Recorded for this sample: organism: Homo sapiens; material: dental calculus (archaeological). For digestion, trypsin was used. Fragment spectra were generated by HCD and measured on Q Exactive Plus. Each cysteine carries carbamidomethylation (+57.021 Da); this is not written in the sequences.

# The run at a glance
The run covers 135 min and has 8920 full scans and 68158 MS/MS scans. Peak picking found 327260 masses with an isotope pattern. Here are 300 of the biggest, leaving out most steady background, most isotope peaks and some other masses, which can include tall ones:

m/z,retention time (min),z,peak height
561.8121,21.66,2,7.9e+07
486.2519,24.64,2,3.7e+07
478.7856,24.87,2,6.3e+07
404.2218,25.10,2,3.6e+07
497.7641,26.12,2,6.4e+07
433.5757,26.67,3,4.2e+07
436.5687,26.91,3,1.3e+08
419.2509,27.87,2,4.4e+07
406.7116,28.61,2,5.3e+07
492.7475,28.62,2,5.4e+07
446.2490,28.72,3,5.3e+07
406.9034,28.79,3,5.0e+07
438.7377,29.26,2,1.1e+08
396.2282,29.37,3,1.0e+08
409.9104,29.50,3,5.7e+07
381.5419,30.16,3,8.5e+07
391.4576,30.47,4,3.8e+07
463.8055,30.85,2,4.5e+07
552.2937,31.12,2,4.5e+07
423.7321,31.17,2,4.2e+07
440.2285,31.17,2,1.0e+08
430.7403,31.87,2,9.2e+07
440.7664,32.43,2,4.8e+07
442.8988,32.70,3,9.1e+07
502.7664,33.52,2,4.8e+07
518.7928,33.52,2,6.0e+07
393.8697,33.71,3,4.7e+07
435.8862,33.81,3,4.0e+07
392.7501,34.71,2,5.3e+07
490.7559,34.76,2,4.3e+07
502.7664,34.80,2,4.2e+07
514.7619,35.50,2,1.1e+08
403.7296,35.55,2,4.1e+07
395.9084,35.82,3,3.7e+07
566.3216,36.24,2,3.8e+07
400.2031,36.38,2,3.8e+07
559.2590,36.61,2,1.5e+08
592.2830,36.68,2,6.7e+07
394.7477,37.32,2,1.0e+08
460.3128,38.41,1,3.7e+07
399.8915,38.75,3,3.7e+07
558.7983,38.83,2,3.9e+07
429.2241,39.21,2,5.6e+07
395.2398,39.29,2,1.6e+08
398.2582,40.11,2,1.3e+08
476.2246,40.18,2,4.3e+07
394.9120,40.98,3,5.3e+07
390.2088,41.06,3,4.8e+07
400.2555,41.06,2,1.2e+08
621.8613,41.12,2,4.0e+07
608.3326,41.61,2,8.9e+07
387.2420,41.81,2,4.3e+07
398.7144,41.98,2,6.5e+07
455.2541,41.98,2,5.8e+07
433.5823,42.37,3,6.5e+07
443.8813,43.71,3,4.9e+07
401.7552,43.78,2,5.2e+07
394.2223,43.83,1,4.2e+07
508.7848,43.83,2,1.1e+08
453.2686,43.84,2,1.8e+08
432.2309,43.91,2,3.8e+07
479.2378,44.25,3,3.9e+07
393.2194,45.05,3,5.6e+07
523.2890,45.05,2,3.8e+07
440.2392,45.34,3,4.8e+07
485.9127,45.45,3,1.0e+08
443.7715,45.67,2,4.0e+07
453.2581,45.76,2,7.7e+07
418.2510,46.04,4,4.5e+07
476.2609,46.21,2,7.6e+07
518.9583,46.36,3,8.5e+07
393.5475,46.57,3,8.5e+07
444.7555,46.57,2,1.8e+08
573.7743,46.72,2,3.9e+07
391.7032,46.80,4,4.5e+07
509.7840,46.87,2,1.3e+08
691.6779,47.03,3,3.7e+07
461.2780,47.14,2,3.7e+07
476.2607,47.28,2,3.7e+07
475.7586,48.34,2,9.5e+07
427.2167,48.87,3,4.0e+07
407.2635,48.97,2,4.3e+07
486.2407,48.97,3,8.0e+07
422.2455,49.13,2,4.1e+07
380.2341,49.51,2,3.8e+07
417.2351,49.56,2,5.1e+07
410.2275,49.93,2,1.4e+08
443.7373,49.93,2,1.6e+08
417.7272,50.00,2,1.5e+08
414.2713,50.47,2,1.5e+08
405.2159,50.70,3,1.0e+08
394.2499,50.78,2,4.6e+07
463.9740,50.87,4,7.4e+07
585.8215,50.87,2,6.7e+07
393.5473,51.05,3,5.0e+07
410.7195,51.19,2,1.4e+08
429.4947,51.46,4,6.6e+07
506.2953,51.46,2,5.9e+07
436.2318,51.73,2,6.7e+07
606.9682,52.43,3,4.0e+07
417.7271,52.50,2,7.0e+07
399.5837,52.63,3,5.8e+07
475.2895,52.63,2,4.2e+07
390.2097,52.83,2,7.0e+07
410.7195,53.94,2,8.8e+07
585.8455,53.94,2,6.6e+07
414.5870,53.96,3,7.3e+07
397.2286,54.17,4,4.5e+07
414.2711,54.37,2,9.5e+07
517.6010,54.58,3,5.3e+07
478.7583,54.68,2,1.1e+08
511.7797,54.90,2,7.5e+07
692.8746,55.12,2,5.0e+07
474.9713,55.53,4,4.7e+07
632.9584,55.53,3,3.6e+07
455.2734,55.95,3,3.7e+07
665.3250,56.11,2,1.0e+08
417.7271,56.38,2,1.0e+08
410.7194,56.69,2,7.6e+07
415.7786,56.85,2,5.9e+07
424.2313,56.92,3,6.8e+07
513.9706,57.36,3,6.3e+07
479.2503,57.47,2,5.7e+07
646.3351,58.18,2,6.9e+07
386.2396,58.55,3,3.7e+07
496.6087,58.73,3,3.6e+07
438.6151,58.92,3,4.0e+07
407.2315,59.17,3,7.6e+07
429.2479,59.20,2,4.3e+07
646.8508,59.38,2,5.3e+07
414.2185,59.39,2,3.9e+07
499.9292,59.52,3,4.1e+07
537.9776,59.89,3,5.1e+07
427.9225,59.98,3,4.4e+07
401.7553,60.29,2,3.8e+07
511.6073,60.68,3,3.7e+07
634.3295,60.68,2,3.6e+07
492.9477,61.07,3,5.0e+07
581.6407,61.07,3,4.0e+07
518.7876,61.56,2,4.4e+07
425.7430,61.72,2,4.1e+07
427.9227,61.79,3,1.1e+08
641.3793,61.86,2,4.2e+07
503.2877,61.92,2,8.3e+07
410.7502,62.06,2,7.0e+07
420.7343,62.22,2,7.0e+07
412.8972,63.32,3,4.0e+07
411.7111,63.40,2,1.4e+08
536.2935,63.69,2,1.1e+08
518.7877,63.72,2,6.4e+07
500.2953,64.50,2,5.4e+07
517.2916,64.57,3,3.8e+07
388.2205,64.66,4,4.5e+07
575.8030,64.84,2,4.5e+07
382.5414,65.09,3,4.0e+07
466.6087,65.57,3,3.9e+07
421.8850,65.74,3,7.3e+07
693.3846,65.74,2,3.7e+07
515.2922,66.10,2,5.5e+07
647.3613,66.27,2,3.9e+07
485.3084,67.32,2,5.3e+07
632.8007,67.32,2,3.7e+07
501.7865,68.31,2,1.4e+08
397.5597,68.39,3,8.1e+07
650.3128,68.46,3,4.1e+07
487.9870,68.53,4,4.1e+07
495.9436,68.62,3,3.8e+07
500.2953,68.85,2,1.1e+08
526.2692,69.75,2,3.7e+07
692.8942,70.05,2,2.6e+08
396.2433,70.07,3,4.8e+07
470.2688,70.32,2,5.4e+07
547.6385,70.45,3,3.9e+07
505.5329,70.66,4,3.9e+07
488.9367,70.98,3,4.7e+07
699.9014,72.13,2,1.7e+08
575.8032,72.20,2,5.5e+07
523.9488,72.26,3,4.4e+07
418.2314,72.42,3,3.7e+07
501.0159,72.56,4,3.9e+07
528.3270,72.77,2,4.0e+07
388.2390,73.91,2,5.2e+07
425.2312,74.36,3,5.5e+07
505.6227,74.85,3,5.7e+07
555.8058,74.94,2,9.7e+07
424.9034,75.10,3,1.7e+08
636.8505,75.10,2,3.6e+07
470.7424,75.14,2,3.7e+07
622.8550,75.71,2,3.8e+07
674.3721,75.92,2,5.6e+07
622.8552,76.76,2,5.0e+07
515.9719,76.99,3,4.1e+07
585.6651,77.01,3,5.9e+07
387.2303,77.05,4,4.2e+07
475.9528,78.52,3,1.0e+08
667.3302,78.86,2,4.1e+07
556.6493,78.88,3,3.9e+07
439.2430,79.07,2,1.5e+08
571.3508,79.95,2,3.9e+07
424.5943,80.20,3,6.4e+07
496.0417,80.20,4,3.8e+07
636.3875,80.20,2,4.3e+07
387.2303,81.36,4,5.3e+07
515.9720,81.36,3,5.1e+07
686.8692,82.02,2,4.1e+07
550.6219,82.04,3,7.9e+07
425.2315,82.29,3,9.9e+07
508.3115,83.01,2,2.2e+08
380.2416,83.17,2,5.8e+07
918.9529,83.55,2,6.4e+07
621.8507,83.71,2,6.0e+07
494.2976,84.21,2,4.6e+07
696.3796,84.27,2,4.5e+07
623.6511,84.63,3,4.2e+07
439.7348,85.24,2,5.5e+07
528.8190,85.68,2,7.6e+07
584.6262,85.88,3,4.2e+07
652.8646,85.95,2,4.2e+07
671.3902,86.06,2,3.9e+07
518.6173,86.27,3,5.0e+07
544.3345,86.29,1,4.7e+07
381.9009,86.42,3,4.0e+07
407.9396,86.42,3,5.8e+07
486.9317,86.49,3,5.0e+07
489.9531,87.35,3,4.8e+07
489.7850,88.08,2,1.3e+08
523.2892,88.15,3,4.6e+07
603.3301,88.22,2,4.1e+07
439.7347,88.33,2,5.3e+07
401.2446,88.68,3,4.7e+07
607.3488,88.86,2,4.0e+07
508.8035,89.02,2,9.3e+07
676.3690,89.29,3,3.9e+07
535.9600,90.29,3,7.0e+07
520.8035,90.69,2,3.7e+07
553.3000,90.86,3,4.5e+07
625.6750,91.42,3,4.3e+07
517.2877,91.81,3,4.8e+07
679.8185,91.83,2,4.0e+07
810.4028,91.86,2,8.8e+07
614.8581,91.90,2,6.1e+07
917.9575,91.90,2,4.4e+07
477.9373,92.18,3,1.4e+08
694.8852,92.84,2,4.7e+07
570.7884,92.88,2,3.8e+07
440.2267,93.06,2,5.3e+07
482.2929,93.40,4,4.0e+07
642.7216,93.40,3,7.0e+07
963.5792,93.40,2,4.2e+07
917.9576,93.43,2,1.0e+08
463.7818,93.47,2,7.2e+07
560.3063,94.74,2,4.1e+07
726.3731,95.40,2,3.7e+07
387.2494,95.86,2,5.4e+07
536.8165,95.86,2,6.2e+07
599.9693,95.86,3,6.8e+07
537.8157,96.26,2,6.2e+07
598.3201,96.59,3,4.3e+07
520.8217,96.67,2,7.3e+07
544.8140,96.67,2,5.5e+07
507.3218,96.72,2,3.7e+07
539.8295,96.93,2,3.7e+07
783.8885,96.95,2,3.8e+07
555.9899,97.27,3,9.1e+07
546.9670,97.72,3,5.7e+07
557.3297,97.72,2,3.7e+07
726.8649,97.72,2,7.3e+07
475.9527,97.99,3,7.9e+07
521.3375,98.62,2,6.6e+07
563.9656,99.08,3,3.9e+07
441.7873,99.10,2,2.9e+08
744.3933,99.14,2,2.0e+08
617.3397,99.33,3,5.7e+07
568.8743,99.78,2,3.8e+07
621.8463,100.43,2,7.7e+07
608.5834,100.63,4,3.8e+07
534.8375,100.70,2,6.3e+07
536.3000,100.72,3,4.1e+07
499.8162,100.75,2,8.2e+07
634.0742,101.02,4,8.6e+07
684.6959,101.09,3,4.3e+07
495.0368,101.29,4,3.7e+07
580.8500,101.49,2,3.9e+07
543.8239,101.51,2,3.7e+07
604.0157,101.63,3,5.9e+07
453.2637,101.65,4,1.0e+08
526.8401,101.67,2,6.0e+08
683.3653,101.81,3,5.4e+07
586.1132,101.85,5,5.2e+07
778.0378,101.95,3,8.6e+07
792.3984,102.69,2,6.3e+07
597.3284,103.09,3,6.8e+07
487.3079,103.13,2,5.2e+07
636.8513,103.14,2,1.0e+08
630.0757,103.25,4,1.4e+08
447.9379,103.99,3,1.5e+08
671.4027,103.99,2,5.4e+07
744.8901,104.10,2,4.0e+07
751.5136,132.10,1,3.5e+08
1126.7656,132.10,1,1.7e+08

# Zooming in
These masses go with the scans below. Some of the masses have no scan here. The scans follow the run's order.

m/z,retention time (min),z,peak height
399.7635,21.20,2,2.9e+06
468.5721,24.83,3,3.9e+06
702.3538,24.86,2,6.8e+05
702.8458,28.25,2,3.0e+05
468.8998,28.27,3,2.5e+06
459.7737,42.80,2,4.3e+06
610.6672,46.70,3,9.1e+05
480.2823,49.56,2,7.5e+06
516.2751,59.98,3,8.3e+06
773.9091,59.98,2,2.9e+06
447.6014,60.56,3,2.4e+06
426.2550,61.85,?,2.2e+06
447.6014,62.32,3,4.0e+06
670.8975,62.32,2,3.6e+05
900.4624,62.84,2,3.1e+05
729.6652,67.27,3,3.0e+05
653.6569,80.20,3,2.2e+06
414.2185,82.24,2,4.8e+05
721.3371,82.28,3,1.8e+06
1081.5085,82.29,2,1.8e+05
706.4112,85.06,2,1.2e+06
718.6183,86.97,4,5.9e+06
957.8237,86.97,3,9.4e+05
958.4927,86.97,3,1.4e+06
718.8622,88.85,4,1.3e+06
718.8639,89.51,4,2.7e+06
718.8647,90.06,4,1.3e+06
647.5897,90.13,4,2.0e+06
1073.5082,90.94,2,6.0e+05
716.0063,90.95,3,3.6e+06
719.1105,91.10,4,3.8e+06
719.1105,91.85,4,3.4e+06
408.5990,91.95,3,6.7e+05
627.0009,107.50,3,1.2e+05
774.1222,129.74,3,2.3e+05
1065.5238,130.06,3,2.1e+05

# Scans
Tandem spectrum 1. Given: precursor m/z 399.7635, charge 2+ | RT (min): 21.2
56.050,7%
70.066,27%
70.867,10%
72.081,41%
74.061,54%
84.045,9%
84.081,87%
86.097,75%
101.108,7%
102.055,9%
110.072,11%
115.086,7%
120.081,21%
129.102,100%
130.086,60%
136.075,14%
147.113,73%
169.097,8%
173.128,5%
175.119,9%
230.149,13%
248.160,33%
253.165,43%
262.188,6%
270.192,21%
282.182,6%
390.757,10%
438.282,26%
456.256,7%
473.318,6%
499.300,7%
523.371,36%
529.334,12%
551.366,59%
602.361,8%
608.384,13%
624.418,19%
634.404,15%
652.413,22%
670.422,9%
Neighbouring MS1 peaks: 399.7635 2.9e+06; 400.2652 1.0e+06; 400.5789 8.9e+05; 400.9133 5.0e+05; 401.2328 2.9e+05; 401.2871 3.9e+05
Leading candidate: IRPALTK
Estimated probability: 65%
Peak labels: 129.102 -> y1-H2O, 84.081 -> K-NH3 immonium, 86.097 -> L/I immonium, 147.113 -> y1, 130.086 -> y1-NH3, 551.366 -> b5, 74.061 -> T immonium, 253.165 -> b2-NH3, 523.371 -> a5, 248.160 -> y2, 70.066 -> P immonium, 438.282 -> b4, 652.413 -> b6, 270.192 -> b2, 624.418 -> a6, 634.404 -> b6-H2O, 230.149 -> y2-H2O, 529.334 -> y5, 390.757 -> precursor-H2O++, 169.097 -> int. PA, 101.108 -> K immonium, 282.182 -> int. PAL

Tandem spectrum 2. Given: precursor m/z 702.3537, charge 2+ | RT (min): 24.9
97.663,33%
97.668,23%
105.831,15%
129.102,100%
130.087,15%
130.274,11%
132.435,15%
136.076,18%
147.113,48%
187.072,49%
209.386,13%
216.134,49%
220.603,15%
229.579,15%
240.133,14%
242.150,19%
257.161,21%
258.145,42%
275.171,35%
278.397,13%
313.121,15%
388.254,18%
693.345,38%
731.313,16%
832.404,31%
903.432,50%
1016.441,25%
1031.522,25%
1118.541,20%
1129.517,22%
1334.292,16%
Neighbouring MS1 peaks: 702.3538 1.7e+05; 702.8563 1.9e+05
Leading candidate: EGVSKAEAEDIQK
Estimated probability: 95%
Peak labels: 129.102 -> y1-H2O, 903.432 -> y8, 216.134 -> int. SK, 187.072 -> b2, 147.113 -> y1, 258.145 -> a3, 693.345 -> precursor-H2O++, 275.171 -> y2, 832.404 -> y7, 1031.522 -> y9, 1016.441 -> b10, 1129.517 -> b11, 257.161 -> y2-H2O, 242.150 -> int. IQ, 388.254 -> y3, 130.087 -> y1-NH3

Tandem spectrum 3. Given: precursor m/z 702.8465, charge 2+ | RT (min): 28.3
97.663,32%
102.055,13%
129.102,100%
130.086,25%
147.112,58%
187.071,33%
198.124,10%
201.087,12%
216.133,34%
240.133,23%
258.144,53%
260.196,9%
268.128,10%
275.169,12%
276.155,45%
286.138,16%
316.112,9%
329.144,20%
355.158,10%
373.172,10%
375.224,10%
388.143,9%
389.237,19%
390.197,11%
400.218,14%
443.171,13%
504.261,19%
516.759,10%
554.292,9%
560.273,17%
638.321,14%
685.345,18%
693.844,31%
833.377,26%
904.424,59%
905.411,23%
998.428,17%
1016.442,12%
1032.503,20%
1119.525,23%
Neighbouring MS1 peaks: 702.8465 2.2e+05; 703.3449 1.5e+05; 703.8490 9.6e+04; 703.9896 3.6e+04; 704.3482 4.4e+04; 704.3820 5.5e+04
Compared with scan 2, the neutral mass is about 0.99 Da heavier. The peaks in common include that scan's b2, b10 and y1. Moved by the same mass: that scan's y2 to 276.155, y3 to 389.237, y7 to 833.377, y8 to 904.424, y9 to 1032.503.
Leading candidate: EGVSKAEAEDIQ[Deamidated]K
Estimated probability: 95%
Peak labels: 129.102 -> y1-H2O, 904.424 -> y8, 147.112 -> y1, 258.144 -> a3, 276.155 -> y2, 216.133 -> int. SK, 187.071 -> b2, 693.844 -> precursor-H2O++, 833.377 -> y7, 130.086 -> y1-NH3, 1119.525 -> y10, 1032.503 -> y9, 389.237 -> y3, 504.261 -> y4, 998.428 -> b10-H2O, 560.273 -> y10++, 286.138 -> b3, 638.321 -> y12++, 400.218 -> int. KAEA, 102.055 -> a1, 1016.442 -> b10, 201.087 -> int. AE, 355.158 -> b4-H2O, 268.128 -> b3-H2O, 516.759 -> y9++, 198.124 -> int. SK-H2O, 373.172 -> b4, 554.292 -> b6-H2O, 316.112 -> int. AED

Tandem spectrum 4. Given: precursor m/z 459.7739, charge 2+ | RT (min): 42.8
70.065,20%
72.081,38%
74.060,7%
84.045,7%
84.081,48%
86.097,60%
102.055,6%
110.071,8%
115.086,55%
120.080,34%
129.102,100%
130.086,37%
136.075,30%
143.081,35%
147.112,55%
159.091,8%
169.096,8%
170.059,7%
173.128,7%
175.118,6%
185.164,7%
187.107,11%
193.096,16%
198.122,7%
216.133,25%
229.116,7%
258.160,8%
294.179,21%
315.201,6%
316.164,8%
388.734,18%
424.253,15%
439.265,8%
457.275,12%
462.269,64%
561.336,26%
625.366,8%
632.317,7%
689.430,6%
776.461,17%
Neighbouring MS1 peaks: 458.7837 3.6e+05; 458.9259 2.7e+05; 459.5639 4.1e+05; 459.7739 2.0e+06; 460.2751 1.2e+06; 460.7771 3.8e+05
Leading candidate: AASKVPAFK
Estimated probability: 99%
Peak labels: 129.102 -> y1-H2O, 462.269 -> y4, 115.086 -> a2, 147.112 -> y1, 84.081 -> K-NH3 immonium, 72.081 -> V immonium, 130.086 -> y1-NH3, 143.081 -> b2, 120.080 -> F immonium, 561.336 -> y5, 216.133 -> int. SK, 294.179 -> y2, 70.065 -> P immonium, 388.734 -> y7++, 776.461 -> y7, 424.253 -> y8++, 457.275 -> b5, 316.164 -> int. PAF, 625.366 -> b7, 439.265 -> b5-H2O, 169.096 -> int. PA, 198.122 -> int. SK-H2O, 689.430 -> y6, 315.201 -> int. SKV

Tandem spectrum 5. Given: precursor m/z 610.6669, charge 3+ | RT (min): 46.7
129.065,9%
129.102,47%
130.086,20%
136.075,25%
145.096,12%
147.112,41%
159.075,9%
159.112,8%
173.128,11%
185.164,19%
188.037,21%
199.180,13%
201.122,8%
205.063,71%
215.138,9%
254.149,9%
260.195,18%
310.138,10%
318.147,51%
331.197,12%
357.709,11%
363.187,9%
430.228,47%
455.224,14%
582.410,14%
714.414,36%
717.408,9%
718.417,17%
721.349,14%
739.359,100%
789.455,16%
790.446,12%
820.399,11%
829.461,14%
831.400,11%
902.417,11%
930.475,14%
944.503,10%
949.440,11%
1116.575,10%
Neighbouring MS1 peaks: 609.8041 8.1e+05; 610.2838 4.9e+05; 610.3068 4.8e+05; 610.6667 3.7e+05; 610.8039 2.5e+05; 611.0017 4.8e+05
Leading candidate: ATGCSRVVLTAPGKGN[Deamidated]LK
Estimated probability: 85%
Peak labels: 129.102 -> y1-H2O, 147.112 -> y1, 714.414 -> y7, 130.086 -> y1-NH3, 260.195 -> y2, 455.224 -> int. PGKGN[Deamidated], 829.461 -> y16++, 145.096 -> a2, 831.400 -> b8, 357.709 -> y7++, 1116.575 -> b11, 944.503 -> b9

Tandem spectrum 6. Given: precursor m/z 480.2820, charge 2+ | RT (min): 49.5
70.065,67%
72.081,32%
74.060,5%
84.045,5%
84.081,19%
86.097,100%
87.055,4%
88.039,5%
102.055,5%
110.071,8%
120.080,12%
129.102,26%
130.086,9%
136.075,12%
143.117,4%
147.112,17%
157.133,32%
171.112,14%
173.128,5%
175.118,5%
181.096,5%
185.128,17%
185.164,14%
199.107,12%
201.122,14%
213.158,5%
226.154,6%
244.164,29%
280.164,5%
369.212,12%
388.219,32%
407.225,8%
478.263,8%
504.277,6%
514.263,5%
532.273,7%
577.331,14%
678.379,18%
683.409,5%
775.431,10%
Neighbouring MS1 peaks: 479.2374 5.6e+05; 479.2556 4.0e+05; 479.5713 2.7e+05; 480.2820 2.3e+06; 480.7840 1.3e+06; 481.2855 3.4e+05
Leading candidate: IAPTVAYPK
Estimated probability: 99%
Peak labels: 86.097 -> L/I immonium, 70.065 -> P immonium, 72.081 -> V immonium, 157.133 -> a2, 388.219 -> y7++, 244.164 -> y2, 129.102 -> y1-H2O, 84.081 -> K-NH3 immonium, 678.379 -> y6, 185.128 -> b2, 147.112 -> y1, 577.331 -> y5, 171.112 -> int. VA, 201.122 -> int. TV, 136.075 -> Y immonium, 369.212 -> int. APTV, 199.107 -> int. PT, 775.431 -> y7, 130.086 -> y1-NH3, 407.225 -> y3, 478.263 -> y4, 532.273 -> int. PTVAY, 226.154 -> y2-H2O, 173.128 -> int. TV-CO, 74.060 -> T immonium, 181.096 -> int. PT-H2O, 143.117 -> int. VA-CO

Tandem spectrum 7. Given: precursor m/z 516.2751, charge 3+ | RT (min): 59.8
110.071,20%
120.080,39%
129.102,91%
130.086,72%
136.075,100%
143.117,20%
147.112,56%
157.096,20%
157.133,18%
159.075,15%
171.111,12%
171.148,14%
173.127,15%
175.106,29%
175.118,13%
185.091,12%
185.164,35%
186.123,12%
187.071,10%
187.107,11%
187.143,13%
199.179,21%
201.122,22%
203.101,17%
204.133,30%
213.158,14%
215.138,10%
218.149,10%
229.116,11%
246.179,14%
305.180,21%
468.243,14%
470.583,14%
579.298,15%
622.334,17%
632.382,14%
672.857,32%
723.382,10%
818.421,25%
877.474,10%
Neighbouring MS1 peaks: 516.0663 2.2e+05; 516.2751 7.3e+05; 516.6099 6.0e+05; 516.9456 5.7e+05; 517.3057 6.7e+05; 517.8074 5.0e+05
Leading candidate: TTTTERILYYTGK
Estimated probability: 99%
Peak labels: 136.075 -> Y immonium, 129.102 -> y1-H2O, 130.086 -> y1-NH3, 147.112 -> y1, 672.857 -> y11++, 204.133 -> y2, 175.106 -> a2, 305.180 -> y3, 203.101 -> b2, 622.334 -> y10++, 159.075 -> int. TG, 468.243 -> y4, 185.091 -> b2-H2O, 186.123 -> y2-H2O, 187.107 -> y2-NH3, 723.382 -> y12++

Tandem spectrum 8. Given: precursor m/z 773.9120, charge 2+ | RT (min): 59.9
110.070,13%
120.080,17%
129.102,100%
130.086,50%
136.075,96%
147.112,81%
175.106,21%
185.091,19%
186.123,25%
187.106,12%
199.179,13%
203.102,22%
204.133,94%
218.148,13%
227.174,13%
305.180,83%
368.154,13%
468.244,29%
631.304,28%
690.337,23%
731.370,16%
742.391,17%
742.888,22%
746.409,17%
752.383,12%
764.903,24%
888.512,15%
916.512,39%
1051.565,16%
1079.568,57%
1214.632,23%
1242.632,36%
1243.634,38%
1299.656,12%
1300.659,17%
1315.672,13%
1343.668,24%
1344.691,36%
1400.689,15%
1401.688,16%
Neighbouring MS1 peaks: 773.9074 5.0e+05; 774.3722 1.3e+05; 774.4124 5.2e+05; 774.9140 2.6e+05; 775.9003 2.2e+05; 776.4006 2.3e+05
Same neutral mass as scan 7, in a different charge state and at about the same time. Shared peaks include that scan's b2, y1, y2, y3 and y4.
Leading candidate: TTTTERILYYTGK
Estimated probability: 99%
Peak labels: 129.102 -> y1-H2O, 136.075 -> Y immonium, 204.133 -> y2, 305.180 -> y3, 147.112 -> y1, 1079.568 -> b9, 130.086 -> y1-NH3, 916.512 -> b8, 1243.634 -> b10 iso1, 1242.632 -> b10, 468.244 -> y4, 631.304 -> y5, 186.123 -> y2-H2O, 764.903 -> precursor-H2O++, 1343.668 -> b11, 1214.632 -> a10, 690.337 -> b6, 203.102 -> b2, 175.106 -> a2, 185.091 -> b2-H2O, 1401.688 -> b12 iso1, 1400.689 -> b12, 888.512 -> a8, 227.174 -> int. IL, 199.179 -> int. IL-CO, 187.106 -> y2-NH3

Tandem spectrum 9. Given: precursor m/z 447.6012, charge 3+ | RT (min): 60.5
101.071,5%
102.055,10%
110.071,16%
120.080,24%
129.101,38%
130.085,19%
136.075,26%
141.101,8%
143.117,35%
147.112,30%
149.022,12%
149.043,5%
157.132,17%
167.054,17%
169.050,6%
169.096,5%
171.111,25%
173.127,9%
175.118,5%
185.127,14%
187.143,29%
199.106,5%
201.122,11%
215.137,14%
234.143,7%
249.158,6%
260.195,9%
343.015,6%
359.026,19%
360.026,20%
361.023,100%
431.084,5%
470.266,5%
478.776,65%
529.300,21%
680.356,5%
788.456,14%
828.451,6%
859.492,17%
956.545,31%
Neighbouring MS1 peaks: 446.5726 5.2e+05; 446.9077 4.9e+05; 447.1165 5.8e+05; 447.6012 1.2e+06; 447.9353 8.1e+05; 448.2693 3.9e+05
Leading candidate: VALTPAGVRELSK
Estimated probability: 99%
Peak labels: 478.776 -> y9++, 129.101 -> y1-H2O, 143.117 -> a2, 956.545 -> y9, 147.112 -> y1, 171.111 -> b2, 529.300 -> y10++, 130.085 -> y1-NH3, 859.492 -> y8, 788.456 -> y7, 102.055 -> E immonium, 234.143 -> y2, 470.266 -> y9-NH3++

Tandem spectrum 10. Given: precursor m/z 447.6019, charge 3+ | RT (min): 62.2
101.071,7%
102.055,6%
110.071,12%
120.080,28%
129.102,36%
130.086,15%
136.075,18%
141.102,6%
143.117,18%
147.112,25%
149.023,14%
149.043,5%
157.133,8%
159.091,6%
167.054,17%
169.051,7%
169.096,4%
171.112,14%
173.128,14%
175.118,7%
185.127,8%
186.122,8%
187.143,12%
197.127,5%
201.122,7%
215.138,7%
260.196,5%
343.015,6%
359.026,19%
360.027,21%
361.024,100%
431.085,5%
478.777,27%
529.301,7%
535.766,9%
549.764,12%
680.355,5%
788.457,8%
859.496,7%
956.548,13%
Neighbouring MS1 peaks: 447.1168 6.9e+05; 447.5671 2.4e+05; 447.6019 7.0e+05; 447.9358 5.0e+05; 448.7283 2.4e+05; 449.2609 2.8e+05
The same precursor as scan 9, but 2 min later. The peaks in common include that scan's b2, y1, y7, y8, y9, y9++ and y10++.
Leading candidate: VALTPAGVRELSK
Estimated probability: 98%
Peak labels: 129.102 -> y1-H2O, 478.777 -> y9++, 147.112 -> y1, 143.117 -> a2, 130.086 -> y1-NH3, 171.112 -> b2, 956.548 -> y9, 788.457 -> y7, 859.496 -> y8, 529.301 -> y10++, 102.055 -> E immonium

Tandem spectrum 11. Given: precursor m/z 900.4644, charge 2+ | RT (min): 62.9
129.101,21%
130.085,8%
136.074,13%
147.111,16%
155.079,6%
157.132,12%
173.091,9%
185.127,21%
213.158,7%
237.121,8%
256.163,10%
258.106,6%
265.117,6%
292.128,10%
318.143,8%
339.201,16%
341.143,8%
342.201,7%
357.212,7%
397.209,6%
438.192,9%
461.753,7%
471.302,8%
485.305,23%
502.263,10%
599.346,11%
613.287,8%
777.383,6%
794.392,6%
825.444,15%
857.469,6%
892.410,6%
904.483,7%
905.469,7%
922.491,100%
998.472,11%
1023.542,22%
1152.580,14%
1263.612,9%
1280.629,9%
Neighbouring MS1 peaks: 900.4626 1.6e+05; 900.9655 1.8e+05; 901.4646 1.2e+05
Leading candidate: ALATYQETPPENPQLK
Estimated probability: 99%
Peak labels: 922.491 -> y8, 485.305 -> y4, 1023.542 -> y9, 129.101 -> y1-H2O, 185.127 -> b2, 147.111 -> y1, 339.201 -> b4-H2O, 825.444 -> y7, 1152.580 -> y10, 136.074 -> Y immonium, 157.132 -> a2, 599.346 -> y5, 292.128 -> int. YQ, 502.263 -> b5-H2O, 256.163 -> b3, 173.091 -> int. AT, 438.192 -> int. PPEN, 1280.629 -> y11, 1263.612 -> y11-NH3, 341.143 -> int. PEN, 237.121 -> int. TY-CO, 130.085 -> y1-NH3, 461.753 -> y8++, 905.469 -> y8-NH3, 357.212 -> b4, 904.483 -> y8-H2O, 258.106 -> int. QE, 777.383 -> b7, 155.079 -> int. AT-H2O, 265.117 -> int. TY

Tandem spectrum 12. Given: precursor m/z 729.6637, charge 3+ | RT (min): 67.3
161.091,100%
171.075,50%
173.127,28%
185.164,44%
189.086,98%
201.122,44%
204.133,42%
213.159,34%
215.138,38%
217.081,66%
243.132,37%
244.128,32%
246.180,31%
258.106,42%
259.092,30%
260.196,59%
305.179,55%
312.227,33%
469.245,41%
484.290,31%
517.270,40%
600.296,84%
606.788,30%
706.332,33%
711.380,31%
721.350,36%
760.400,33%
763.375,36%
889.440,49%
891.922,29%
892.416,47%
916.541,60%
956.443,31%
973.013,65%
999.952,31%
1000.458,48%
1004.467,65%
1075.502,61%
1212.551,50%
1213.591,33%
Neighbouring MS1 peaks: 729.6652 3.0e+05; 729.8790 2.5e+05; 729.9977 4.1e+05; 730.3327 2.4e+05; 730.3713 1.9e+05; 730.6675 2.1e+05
Leading candidate: TSSEEELAQHAN[Deamidated]EGWQEIK
Estimated probability: 99%
Peak labels: 161.091 -> a2, 189.086 -> b2, 217.081 -> int. SE, 1004.467 -> y8, 1075.502 -> y9, 260.196 -> y2, 1212.551 -> y10, 171.075 -> b2-H2O, 889.440 -> y7, 1000.458 -> y17++ iso1, 892.416 -> y15++ iso1, 258.106 -> b3-H2O, 215.138 -> int. EL-CO, 243.132 -> int. EL, 706.332 -> y12++, 760.400 -> y6, 999.952 -> y17++, 956.443 -> y16++, 259.092 -> int. EE, 606.788 -> y10++, 891.922 -> y15++

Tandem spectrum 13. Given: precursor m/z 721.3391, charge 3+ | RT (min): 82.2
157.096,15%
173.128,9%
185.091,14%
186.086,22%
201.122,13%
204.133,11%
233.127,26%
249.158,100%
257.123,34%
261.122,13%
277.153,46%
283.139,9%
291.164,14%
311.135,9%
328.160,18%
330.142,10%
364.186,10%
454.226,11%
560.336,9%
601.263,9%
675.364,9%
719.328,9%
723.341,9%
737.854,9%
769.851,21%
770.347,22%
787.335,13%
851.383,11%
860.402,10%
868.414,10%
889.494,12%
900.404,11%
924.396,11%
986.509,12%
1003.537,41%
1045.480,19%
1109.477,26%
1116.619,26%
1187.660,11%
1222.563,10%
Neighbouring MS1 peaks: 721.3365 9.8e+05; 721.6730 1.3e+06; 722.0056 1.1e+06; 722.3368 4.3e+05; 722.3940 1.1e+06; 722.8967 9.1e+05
Leading candidate: YLSPYTGSAIGQHWM[Oxidation]YSGK
Estimated probability: 99%
Peak labels: 249.158 -> a2, 277.153 -> b2, 233.127 -> int. PY-CO, 1109.477 -> y9, 186.086 -> int. GQ, 770.347 -> y14++ iso1, 769.851 -> y14++, 1045.480 -> y9-CH4SO, 157.096 -> int. SP-CO, 291.164 -> y3, 185.091 -> int. SP, 261.122 -> int. PY, 201.122 -> int. LS, 787.335 -> y6, 851.383 -> y15++, 454.226 -> y4, 204.133 -> y2, 924.396 -> y7, 364.186 -> b3, 860.402 -> y7-CH4SO, 1222.563 -> y10, 723.341 -> y6-CH4SO, 173.128 -> int. LS-CO, 601.263 -> y5, 737.854 -> y14-CH4SO++, 719.328 -> y13++

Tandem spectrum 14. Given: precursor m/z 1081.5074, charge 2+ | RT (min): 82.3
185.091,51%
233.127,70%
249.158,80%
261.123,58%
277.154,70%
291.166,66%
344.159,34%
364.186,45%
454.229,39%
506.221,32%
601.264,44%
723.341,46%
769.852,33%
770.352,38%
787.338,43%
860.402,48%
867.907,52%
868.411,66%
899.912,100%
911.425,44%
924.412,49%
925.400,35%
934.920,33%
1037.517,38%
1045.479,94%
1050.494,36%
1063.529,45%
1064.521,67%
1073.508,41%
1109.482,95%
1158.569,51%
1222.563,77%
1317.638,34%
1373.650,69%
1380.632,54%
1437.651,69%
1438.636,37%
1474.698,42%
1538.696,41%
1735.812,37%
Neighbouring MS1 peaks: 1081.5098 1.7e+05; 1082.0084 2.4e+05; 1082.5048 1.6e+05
Same neutral mass as scan 13, at another charge and at about the same time. The peaks in common include scan 13's b3, y3, y4, y5, y6, y9, y10 and y14++.
Leading candidate: YLSPYTGSAIGQHWM[Oxidation]YSGK
Estimated probability: 99%
Peak labels: 899.912 -> y16++, 1109.482 -> y9, 1045.479 -> y9-CH4SO, 249.158 -> a2, 1222.563 -> y10, 233.127 -> int. PY-CO, 277.154 -> b2, 1437.651 -> y13, 1373.650 -> y13-CH4SO, 868.411 -> y16-CH4SO++ iso1, 291.166 -> y3, 261.123 -> int. PY, 1380.632 -> y12, 867.907 -> y16-CH4SO++, 1158.569 -> y10-CH4SO, 185.091 -> int. SP, 860.402 -> y7-CH4SO, 723.341 -> y6-CH4SO, 364.186 -> b3, 601.264 -> y5, 787.338 -> y6, 1474.698 -> y14-CH4SO, 1538.696 -> y14, 454.229 -> y4, 770.352 -> y14++ iso1, 769.852 -> y14++, 934.920 -> y17-NH3++, 506.221 -> int. PYTGS

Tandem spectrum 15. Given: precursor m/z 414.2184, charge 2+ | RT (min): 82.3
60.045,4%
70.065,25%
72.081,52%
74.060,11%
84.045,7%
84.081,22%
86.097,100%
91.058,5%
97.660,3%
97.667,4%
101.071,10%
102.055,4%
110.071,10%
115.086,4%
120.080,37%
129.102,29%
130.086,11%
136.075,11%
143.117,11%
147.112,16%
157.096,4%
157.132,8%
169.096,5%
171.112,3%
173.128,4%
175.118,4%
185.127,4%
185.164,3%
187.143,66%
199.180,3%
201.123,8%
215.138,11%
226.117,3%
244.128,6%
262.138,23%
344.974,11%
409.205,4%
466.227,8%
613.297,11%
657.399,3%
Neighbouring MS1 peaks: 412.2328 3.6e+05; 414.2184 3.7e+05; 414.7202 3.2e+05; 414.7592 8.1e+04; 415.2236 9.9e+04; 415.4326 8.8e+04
Leading candidate: TLFGFDK
Estimated probability: 98%
Peak labels: 86.097 -> L/I immonium, 187.143 -> a2, 120.080 -> F immonium, 129.102 -> y1-H2O, 262.138 -> y2, 84.081 -> K-NH3 immonium, 147.112 -> y1, 130.086 -> y1-NH3, 215.138 -> b2, 613.297 -> y5, 74.060 -> a1, 466.227 -> y4, 244.128 -> y2-H2O, 409.205 -> y3

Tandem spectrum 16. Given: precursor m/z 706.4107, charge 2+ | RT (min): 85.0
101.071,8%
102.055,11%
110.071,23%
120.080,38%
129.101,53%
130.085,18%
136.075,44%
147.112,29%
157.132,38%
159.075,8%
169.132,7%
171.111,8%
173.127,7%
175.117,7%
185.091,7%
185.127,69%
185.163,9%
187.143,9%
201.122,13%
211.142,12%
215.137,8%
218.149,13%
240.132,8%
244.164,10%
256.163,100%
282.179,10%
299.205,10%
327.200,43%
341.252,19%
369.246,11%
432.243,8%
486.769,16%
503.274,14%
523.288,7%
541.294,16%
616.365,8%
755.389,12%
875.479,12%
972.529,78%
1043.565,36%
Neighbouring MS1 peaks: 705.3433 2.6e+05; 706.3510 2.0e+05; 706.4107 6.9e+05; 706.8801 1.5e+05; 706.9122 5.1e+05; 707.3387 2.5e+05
Leading candidate: LAAIAPSATLAVDAK
Estimated probability: 99%
Peak labels: 256.163 -> b3, 972.529 -> y10, 185.127 -> b2, 129.101 -> y1-H2O, 327.200 -> int. AAIA, 157.132 -> a2, 1043.565 -> y11, 147.112 -> y1, 341.252 -> a4, 130.085 -> y1-NH3, 541.294 -> int. PSATLA, 486.769 -> y10++, 503.274 -> y5, 218.149 -> y2, 201.122 -> y2-NH3, 875.479 -> y9, 369.246 -> b4, 282.179 -> int. IAP, 187.143 -> int. TL-CO, 215.137 -> int. TL, 432.243 -> y4, 159.075 -> int. SA, 616.365 -> y6, 171.111 -> int. AV, 185.091 -> int. PS

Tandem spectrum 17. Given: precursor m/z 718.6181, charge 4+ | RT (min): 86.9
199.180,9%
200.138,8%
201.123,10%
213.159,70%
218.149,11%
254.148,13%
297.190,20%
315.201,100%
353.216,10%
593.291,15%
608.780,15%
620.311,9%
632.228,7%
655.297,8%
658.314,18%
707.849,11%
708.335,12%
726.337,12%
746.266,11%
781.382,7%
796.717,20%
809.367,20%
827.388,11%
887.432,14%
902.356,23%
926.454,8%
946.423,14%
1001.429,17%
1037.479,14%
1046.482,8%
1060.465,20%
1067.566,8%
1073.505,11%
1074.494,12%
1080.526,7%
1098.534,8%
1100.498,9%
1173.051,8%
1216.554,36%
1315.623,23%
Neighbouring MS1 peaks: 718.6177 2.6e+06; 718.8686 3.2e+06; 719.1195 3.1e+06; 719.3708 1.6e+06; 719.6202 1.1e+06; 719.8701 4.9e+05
Leading candidate: VIISAPAKNEDATFVVGVNHTDYDPAK
Estimated probability: 99%
Peak labels: 315.201 -> y3, 213.159 -> b2, 1216.554 -> y11, 1315.623 -> y12, 1060.465 -> y9, 297.190 -> y3-H2O, 796.717 -> y22+++, 809.367 -> y7, 658.314 -> y12++, 593.291 -> y5, 608.780 -> y11++, 946.423 -> y8, 1037.479 -> y19-H2O++, 218.149 -> y2, 707.849 -> y13++, 201.123 -> y2-NH3, 1046.482 -> y19++, 655.297 -> int. PAKNED, 200.138 -> y2-H2O, 781.382 -> y14++

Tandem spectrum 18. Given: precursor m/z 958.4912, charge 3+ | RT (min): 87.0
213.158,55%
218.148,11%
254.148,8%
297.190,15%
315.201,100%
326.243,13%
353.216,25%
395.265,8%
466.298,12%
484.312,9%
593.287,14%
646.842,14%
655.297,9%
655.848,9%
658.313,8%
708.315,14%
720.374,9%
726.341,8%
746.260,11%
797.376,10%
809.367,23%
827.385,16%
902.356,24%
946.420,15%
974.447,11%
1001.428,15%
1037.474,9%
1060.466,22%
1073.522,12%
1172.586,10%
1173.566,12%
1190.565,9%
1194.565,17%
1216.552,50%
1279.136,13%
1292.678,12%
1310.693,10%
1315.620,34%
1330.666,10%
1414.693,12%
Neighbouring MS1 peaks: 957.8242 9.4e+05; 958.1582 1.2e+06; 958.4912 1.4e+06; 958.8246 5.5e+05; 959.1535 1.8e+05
Leading candidate: VIISAPAKNEDATFVVGVNHTDYDPAK at M+2
Estimated probability: 99%
Peak labels: 315.201 -> y3, 213.158 -> b2, 1216.552 -> y11, 1315.620 -> y12, 809.367 -> y7, 1060.466 -> y9, 1194.565 -> y22++, 946.420 -> y8, 297.190 -> y3-H2O, 593.287 -> y5, 646.842 -> b13-H2O++, 708.315 -> y6, 1279.136 -> b24++, 326.243 -> b3, 1292.678 -> b13-H2O, 1414.693 -> y13, 466.298 -> b5-H2O, 218.148 -> y2, 1310.693 -> b13, 655.848 -> b13++, 720.374 -> b14-H2O++, 1037.474 -> y19-H2O++, 484.312 -> b5, 655.297 -> int. PAKNED, 395.265 -> b4-H2O, 658.313 -> y12++

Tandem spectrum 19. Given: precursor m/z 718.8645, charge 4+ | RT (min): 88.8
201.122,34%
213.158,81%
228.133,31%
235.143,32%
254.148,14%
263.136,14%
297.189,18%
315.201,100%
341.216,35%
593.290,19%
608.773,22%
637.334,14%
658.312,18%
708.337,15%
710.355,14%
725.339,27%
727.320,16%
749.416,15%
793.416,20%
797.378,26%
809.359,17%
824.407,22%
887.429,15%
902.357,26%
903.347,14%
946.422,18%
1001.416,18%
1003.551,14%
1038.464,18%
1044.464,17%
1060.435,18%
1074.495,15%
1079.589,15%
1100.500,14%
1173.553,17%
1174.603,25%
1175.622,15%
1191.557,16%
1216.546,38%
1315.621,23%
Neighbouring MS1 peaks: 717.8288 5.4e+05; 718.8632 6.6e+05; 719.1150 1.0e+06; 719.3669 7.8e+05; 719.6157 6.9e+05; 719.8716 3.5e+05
Against scan 17, the neutral mass is about 0.99 Da heavier. The peaks in common include that scan's y3, y5, y7, y8, y11, y11++, y12 and y12++.
Leading candidate: VIISAPAKN[Deamidated]EDATFVVGVNHTDYDPAK
Estimated probability: 65%
Competing matches: VIISAPAKNEDATFVVGVNHTDYDPAK at M+1, probability 5%
Either deamidation, or the instrument picked a heavier isotope.
Peak labels for the first candidate: 315.201 -> y3, 213.158 -> b2, 1216.546 -> y11, 201.122 -> y2-NH3, 1315.621 -> y12, 608.773 -> y11++, 593.290 -> y5, 658.312 -> y12++, 297.189 -> y3-H2O, 946.422 -> y8, 1038.464 -> y19-NH3++, 809.359 -> y7, 887.429 -> y25+++

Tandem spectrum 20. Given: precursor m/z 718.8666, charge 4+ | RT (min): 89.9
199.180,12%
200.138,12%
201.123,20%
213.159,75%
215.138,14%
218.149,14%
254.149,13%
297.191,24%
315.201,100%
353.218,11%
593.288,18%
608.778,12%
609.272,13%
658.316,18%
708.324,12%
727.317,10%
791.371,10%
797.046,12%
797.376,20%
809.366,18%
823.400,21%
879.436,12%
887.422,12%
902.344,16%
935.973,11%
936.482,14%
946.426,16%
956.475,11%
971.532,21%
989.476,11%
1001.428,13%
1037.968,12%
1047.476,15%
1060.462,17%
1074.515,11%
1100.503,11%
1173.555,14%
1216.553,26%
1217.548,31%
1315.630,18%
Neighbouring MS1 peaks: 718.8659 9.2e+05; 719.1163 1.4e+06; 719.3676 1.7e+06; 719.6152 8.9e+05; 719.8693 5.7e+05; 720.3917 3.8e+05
Leading candidate: VIISAPAKNEDATFVVGVNHTDYDPAK at M+1
Estimated probability: 55%
Competing matches: VIISAPAKN[Deamidated]EDATFVVGVNHTDYDPAK, probability 30%
Either deamidation, or the instrument picked a heavier isotope.
Peak labels for the first candidate: 315.201 -> y3, 213.159 -> b2, 1217.548 -> y11 iso1, 1216.553 -> y11, 297.191 -> y3-H2O, 823.400 -> y15-NH3++, 201.123 -> y2-NH3, 809.366 -> y7, 658.316 -> y12++, 1315.630 -> y12, 593.288 -> y5, 1060.462 -> y9, 946.426 -> y8, 218.149 -> y2, 608.778 -> y11++, 1037.968 -> y19-NH3++, 708.324 -> y6, 200.138 -> y2-H2O, 989.476 -> y18++

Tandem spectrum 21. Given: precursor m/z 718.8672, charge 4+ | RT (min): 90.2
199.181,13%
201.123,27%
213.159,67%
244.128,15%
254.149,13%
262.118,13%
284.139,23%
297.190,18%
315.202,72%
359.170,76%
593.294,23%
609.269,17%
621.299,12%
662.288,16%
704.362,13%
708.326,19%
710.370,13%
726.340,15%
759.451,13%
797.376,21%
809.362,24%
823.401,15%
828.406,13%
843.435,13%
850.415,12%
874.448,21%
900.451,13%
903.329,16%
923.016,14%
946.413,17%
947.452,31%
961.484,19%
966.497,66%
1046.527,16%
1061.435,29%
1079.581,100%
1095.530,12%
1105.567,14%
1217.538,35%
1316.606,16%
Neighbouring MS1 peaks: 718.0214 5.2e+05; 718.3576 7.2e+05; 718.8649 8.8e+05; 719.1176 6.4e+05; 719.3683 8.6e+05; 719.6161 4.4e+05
Compared with scan 17, the neutral mass is about 1.00 Da heavier. The peaks in common include that scan's b2, y3, y5, y7 and y8. Moved by the same mass, divided by the ion's charge: that scan's y11 to 1217.538, y11++ to 609.269, y12 to 1316.606.
Leading candidate: VIISAPAKNEDATFVVGVN[Deamidated]HTDYDPAK
Estimated probability: 90%
Peak labels: 315.202 -> y3, 213.159 -> b2, 1217.538 -> y11, 1061.435 -> y9, 201.123 -> y2-NH3, 809.362 -> y7, 593.294 -> y5, 708.326 -> y6, 297.190 -> y3-H2O, 609.269 -> y11++, 946.413 -> y8, 1316.606 -> y12, 823.401 -> y15-H2O++

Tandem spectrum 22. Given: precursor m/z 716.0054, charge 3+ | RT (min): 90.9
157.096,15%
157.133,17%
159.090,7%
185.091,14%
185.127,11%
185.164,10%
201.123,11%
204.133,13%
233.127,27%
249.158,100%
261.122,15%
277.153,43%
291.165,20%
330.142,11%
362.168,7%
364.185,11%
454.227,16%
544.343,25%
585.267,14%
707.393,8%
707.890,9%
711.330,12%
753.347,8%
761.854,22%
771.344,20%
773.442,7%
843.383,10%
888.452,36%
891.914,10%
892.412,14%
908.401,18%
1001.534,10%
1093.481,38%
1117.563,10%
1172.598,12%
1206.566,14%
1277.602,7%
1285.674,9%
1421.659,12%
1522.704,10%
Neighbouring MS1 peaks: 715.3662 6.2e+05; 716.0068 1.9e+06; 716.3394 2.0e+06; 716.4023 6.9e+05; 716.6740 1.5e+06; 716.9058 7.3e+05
Compared with scan 13, this peptide measures about 16.00 Da lighter. Shared peaks include that scan's b2, b3, y2, y3 and y4. Shifted by that mass: that scan's y5 to 585.267, y6 to 771.344, y7 to 908.401, y9 to 1093.481, y10 to 1206.566.
Leading candidate: YLSPYTGSAIGQHWMYSGK
Estimated probability: 99%
Peak labels: 249.158 -> a2, 277.153 -> b2, 1093.481 -> y9, 233.127 -> int. PY-CO, 761.854 -> y14++, 771.344 -> y6, 291.165 -> y3, 908.401 -> y7, 157.133 -> int. AI-CO, 454.227 -> y4, 261.122 -> int. PY, 157.096 -> int. SP-CO, 585.267 -> y5, 892.412 -> y16++ iso1, 185.091 -> int. SP, 1206.566 -> y10, 204.133 -> y2, 1421.659 -> y13, 711.330 -> y13++, 201.123 -> int. LS, 185.127 -> int. AI, 364.185 -> b3, 891.914 -> y16++, 1522.704 -> y14, 843.383 -> y15++, 362.168 -> int. PYT, 1277.602 -> y11, 159.090 -> W immonium

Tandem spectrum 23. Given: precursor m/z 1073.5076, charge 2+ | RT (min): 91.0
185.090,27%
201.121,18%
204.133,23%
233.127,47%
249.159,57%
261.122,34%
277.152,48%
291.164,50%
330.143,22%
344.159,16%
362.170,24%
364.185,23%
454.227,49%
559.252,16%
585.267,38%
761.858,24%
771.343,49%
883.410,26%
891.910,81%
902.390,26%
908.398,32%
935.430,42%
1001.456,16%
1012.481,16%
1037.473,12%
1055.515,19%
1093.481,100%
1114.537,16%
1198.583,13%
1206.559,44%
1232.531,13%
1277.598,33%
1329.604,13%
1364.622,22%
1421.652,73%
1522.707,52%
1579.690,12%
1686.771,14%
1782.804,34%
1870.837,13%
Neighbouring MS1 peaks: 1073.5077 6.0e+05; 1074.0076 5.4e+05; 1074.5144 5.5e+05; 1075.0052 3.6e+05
Same neutral mass as scan 22, at another charge and at about the same time. Shared peaks include that scan's y7, y9, y10, y11, y13, y14, y14++ and y16++.
Leading candidate: YLSPYTGSAIGQHWMYSGK
Estimated probability: 99%
Peak labels: 1093.481 -> y9, 891.910 -> y16++, 1421.652 -> y13, 249.159 -> a2, 1522.707 -> y14, 291.164 -> y3, 771.343 -> y6, 454.227 -> y4, 277.152 -> b2, 233.127 -> int. PY-CO, 1206.559 -> y10, 935.430 -> y17++, 585.267 -> y5, 261.122 -> int. PY, 1782.804 -> y16, 1277.598 -> y11, 908.398 -> y7, 185.090 -> int. SP, 761.858 -> y14++, 362.170 -> int. PYT, 364.185 -> b3, 204.133 -> y2, 1364.622 -> y12, 201.121 -> int. LS, 344.159 -> int. PYT-H2O

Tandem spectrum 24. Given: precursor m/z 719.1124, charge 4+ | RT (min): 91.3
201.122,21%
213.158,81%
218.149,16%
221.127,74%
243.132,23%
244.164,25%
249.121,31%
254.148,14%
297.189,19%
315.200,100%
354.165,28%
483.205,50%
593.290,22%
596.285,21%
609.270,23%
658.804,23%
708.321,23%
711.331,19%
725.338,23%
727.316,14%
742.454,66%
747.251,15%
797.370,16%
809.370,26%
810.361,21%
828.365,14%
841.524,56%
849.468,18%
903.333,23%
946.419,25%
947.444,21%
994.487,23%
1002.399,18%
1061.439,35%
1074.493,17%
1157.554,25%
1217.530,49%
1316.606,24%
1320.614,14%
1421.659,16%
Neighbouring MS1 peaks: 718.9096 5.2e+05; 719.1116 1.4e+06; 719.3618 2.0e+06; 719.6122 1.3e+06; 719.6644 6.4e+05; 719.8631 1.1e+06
Leading candidate: VIISAPAKNEDATFVVGVN[Deamidated]HTDYDPAK at M+1
Estimated probability: 40%
Competing matches: VIISAPAKN[Deamidated]EDATFVVGVN[Deamidated]HTDYDPAK, probability 40%
Either deamidation, or the instrument picked a heavier isotope.
Peak labels for the first candidate: 315.200 -> y3, 213.158 -> b2, 1217.530 -> y11, 1061.439 -> y9, 809.370 -> y7, 946.419 -> y8, 1316.606 -> y12, 609.270 -> y11++, 658.804 -> y12++, 708.321 -> y6, 593.290 -> y5, 201.122 -> y2-NH3, 297.189 -> y3-H2O, 218.149 -> y2

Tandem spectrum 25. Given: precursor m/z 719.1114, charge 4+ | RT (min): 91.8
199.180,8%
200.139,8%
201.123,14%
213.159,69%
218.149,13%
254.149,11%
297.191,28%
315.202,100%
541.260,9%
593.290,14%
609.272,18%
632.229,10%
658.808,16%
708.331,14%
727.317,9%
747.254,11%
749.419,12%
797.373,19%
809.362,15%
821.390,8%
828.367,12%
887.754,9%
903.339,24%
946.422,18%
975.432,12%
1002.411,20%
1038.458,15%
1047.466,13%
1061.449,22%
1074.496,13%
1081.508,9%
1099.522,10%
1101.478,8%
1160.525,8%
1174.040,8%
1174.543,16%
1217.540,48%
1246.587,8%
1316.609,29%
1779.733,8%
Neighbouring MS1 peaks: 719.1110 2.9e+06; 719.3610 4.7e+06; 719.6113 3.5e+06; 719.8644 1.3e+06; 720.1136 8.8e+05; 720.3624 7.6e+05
Against scan 21, the neutral mass is about 0.98 Da heavier. Recurring here: that scan's y3, y5, y7, y8, y9, y11, y11++ and y12.
Leading candidate: VIISAPAKN[Deamidated]EDATFVVGVN[Deamidated]HTDYDPAK
Estimated probability: 85%
Peak labels: 315.202 -> y3, 213.159 -> b2, 1217.540 -> y11, 1316.609 -> y12, 297.191 -> y3-H2O, 1061.449 -> y9, 797.373 -> y22+++, 946.422 -> y8, 609.272 -> y11++, 658.808 -> y12++, 809.362 -> y7, 1038.458 -> y19-H2O++, 201.123 -> y2-NH3, 593.290 -> y5, 1047.466 -> y19++, 218.149 -> y2, 887.754 -> y25+++, 541.260 -> int. PAKN[Deamidated]E, 200.139 -> y2-H2O, 1160.525 -> y10

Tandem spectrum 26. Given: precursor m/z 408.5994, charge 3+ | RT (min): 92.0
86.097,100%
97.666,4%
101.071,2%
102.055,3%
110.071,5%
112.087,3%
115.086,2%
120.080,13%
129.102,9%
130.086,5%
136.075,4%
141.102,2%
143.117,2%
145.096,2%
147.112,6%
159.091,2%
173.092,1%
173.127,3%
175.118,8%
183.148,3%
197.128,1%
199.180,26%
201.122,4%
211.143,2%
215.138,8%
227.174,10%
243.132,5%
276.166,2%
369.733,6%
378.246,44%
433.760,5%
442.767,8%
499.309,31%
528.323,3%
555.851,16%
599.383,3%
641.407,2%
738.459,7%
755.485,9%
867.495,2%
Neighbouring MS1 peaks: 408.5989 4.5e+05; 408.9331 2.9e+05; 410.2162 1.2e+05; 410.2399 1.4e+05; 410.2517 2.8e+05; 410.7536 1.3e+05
Leading candidate: ILLEPLLRTR
Estimated probability: 99%
Peak labels: 86.097 -> L/I immonium, 378.246 -> y6++, 499.309 -> y8++, 199.180 -> a2, 555.851 -> y9++, 227.174 -> b2, 755.485 -> y6, 175.118 -> y1, 215.138 -> int. LE-CO, 442.767 -> y7++, 738.459 -> y6-NH3, 369.733 -> y6-NH3++, 433.760 -> y7-H2O++, 243.132 -> int. LE, 183.148 -> int. PL-CO, 102.055 -> E immonium, 528.323 -> y4-NH3, 112.087 -> R-NH3 immonium, 641.407 -> y5-NH3, 276.166 -> y2, 211.143 -> int. PL, 867.495 -> y7-NH3

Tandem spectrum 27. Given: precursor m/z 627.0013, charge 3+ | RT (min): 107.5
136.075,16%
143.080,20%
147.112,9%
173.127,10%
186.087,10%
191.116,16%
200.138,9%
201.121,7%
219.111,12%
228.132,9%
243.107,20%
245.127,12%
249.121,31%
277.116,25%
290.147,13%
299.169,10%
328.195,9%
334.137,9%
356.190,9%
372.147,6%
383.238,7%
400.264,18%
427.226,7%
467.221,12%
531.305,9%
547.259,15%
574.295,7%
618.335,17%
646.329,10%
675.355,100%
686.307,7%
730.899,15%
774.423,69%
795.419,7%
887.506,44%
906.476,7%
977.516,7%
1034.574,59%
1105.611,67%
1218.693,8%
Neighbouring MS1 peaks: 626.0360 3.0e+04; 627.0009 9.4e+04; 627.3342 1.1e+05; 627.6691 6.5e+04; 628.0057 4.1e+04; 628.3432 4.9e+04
Leading candidate: AAFEGANIAFLVGSMPRK
Estimated probability: 99%
Peak labels: 675.355 -> y6, 774.423 -> y7, 1105.611 -> y10, 1034.574 -> y9, 887.506 -> y8, 249.121 -> int. FE-CO, 277.116 -> int. FE, 243.107 -> int. GAN, 143.080 -> b2, 400.264 -> y3, 618.335 -> y5, 191.116 -> int. AF-CO, 730.899 -> y14++, 290.147 -> b3, 219.111 -> int. AF, 186.087 -> int. AN, 299.169 -> int. ANI, 200.138 -> int. NI-CO, 147.112 -> y1, 228.132 -> int. NI, 334.137 -> int. FEG, 531.305 -> y4, 356.190 -> int. GANI, 1218.693 -> y11, 795.419 -> y15++, 383.238 -> y3-NH3, 372.147 -> int. EGAN

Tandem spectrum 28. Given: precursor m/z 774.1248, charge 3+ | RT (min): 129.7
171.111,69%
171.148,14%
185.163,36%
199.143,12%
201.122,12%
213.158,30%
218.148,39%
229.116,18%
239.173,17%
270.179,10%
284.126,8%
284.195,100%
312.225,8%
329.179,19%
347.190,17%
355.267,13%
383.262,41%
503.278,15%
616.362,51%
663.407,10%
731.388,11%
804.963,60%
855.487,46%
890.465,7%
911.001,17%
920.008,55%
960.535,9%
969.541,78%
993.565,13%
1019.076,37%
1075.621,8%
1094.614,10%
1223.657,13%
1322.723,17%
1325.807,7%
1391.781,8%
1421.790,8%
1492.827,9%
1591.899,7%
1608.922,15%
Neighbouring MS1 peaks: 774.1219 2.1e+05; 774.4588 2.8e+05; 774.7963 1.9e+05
Leading candidate: AVIVVETPADIVRLLDLGVEAK
Estimated probability: 99%
Peak labels: 284.195 -> b3, 969.541 -> y18++, 171.111 -> b2, 804.963 -> y15++, 920.008 -> y17++, 616.362 -> y6, 855.487 -> y16++, 383.262 -> b4, 218.148 -> y2, 1019.076 -> y19++, 185.163 -> int. VI-CO, 213.158 -> int. VI, 329.179 -> y3-H2O, 229.116 -> int. VE, 911.001 -> y17-H2O++, 347.190 -> y3, 1608.922 -> y15, 503.278 -> y5, 171.148 -> int. VV-CO, 355.267 -> a4, 199.143 -> int. VV, 201.122 -> y2-NH3, 731.388 -> y7, 663.407 -> y12++, 270.179 -> int. LGV, 960.535 -> y18-H2O++, 312.225 -> int. VIV, 1075.621 -> y20++, 1591.899 -> y15-NH3, 1325.807 -> y12

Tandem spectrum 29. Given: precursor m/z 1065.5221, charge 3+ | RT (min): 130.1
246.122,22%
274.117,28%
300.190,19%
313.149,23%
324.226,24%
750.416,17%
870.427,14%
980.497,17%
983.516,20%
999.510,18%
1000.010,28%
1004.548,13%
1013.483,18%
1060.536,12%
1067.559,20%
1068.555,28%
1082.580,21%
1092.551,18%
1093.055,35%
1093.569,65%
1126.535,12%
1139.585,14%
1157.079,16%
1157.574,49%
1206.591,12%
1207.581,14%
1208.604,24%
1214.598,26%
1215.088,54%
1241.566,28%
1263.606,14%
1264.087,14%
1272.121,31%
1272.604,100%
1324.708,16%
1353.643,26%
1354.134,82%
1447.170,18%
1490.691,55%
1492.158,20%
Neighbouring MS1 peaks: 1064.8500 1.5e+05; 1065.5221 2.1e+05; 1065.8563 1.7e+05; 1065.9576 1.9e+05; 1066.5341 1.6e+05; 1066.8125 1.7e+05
Leading candidate: VSAERDPENIDWANDGVEIVLEATGFFAK at M+2
Estimated probability: 55%
Peak labels: 1082.580 -> y10, 983.516 -> y9, 1324.708 -> y12, 870.427 -> y8

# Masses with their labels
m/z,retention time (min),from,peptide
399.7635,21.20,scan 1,IRPALTK (uncertain)
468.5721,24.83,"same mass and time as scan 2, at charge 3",EGVSKAEAEDIQK
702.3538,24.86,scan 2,EGVSKAEAEDIQK
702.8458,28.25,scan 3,EGVSKAEAEDIQ[Deamidated]K
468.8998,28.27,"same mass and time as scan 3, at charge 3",EGVSKAEAEDIQ[Deamidated]K
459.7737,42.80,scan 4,AASKVPAFK
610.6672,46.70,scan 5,ATGCSRVVLTAPGKGN[Deamidated]LK
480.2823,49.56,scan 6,IAPTVAYPK
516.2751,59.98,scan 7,TTTTERILYYTGK
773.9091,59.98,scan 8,TTTTERILYYTGK
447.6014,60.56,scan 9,VALTPAGVRELSK
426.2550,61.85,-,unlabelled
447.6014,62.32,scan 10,VALTPAGVRELSK
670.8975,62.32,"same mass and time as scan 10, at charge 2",VALTPAGVRELSK
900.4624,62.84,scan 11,ALATYQETPPENPQLK
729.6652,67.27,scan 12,TSSEEELAQHAN[Deamidated]EGWQEIK
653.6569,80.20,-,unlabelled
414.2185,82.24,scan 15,TLFGFDK
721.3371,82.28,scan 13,YLSPYTGSAIGQHWM[Oxidation]YSGK
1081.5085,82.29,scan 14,YLSPYTGSAIGQHWM[Oxidation]YSGK
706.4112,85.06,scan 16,LAAIAPSATLAVDAK
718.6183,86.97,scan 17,VIISAPAKNEDATFVVGVNHTDYDPAK
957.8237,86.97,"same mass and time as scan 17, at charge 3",VIISAPAKNEDATFVVGVNHTDYDPAK
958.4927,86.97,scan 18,VIISAPAKNEDATFVVGVNHTDYDPAK at M+2
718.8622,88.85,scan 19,VIISAPAKN[Deamidated]EDATFVVGVNHTDYDPAK (uncertain)
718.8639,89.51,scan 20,VIISAPAKNEDATFVVGVNHTDYDPAK at M+1 (uncertain)
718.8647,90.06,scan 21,VIISAPAKNEDATFVVGVN[Deamidated]HTDYDPAK
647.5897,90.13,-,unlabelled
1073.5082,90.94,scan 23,YLSPYTGSAIGQHWMYSGK
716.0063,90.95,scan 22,YLSPYTGSAIGQHWMYSGK
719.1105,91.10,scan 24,VIISAPAKNEDATFVVGVN[Deamidated]HTDYDPAK at M+1 (only a guess)
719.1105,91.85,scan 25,VIISAPAKN[Deamidated]EDATFVVGVN[Deamidated]HTDYDPAK
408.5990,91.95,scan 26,ILLEPLLRTR
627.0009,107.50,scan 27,AAFEGANIAFLVGSMPRK
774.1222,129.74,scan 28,AVIVVETPADIVRLLDLGVEAK
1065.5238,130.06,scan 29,VSAERDPENIDWANDGVEIVLEATGFFAK at M+2 (uncertain)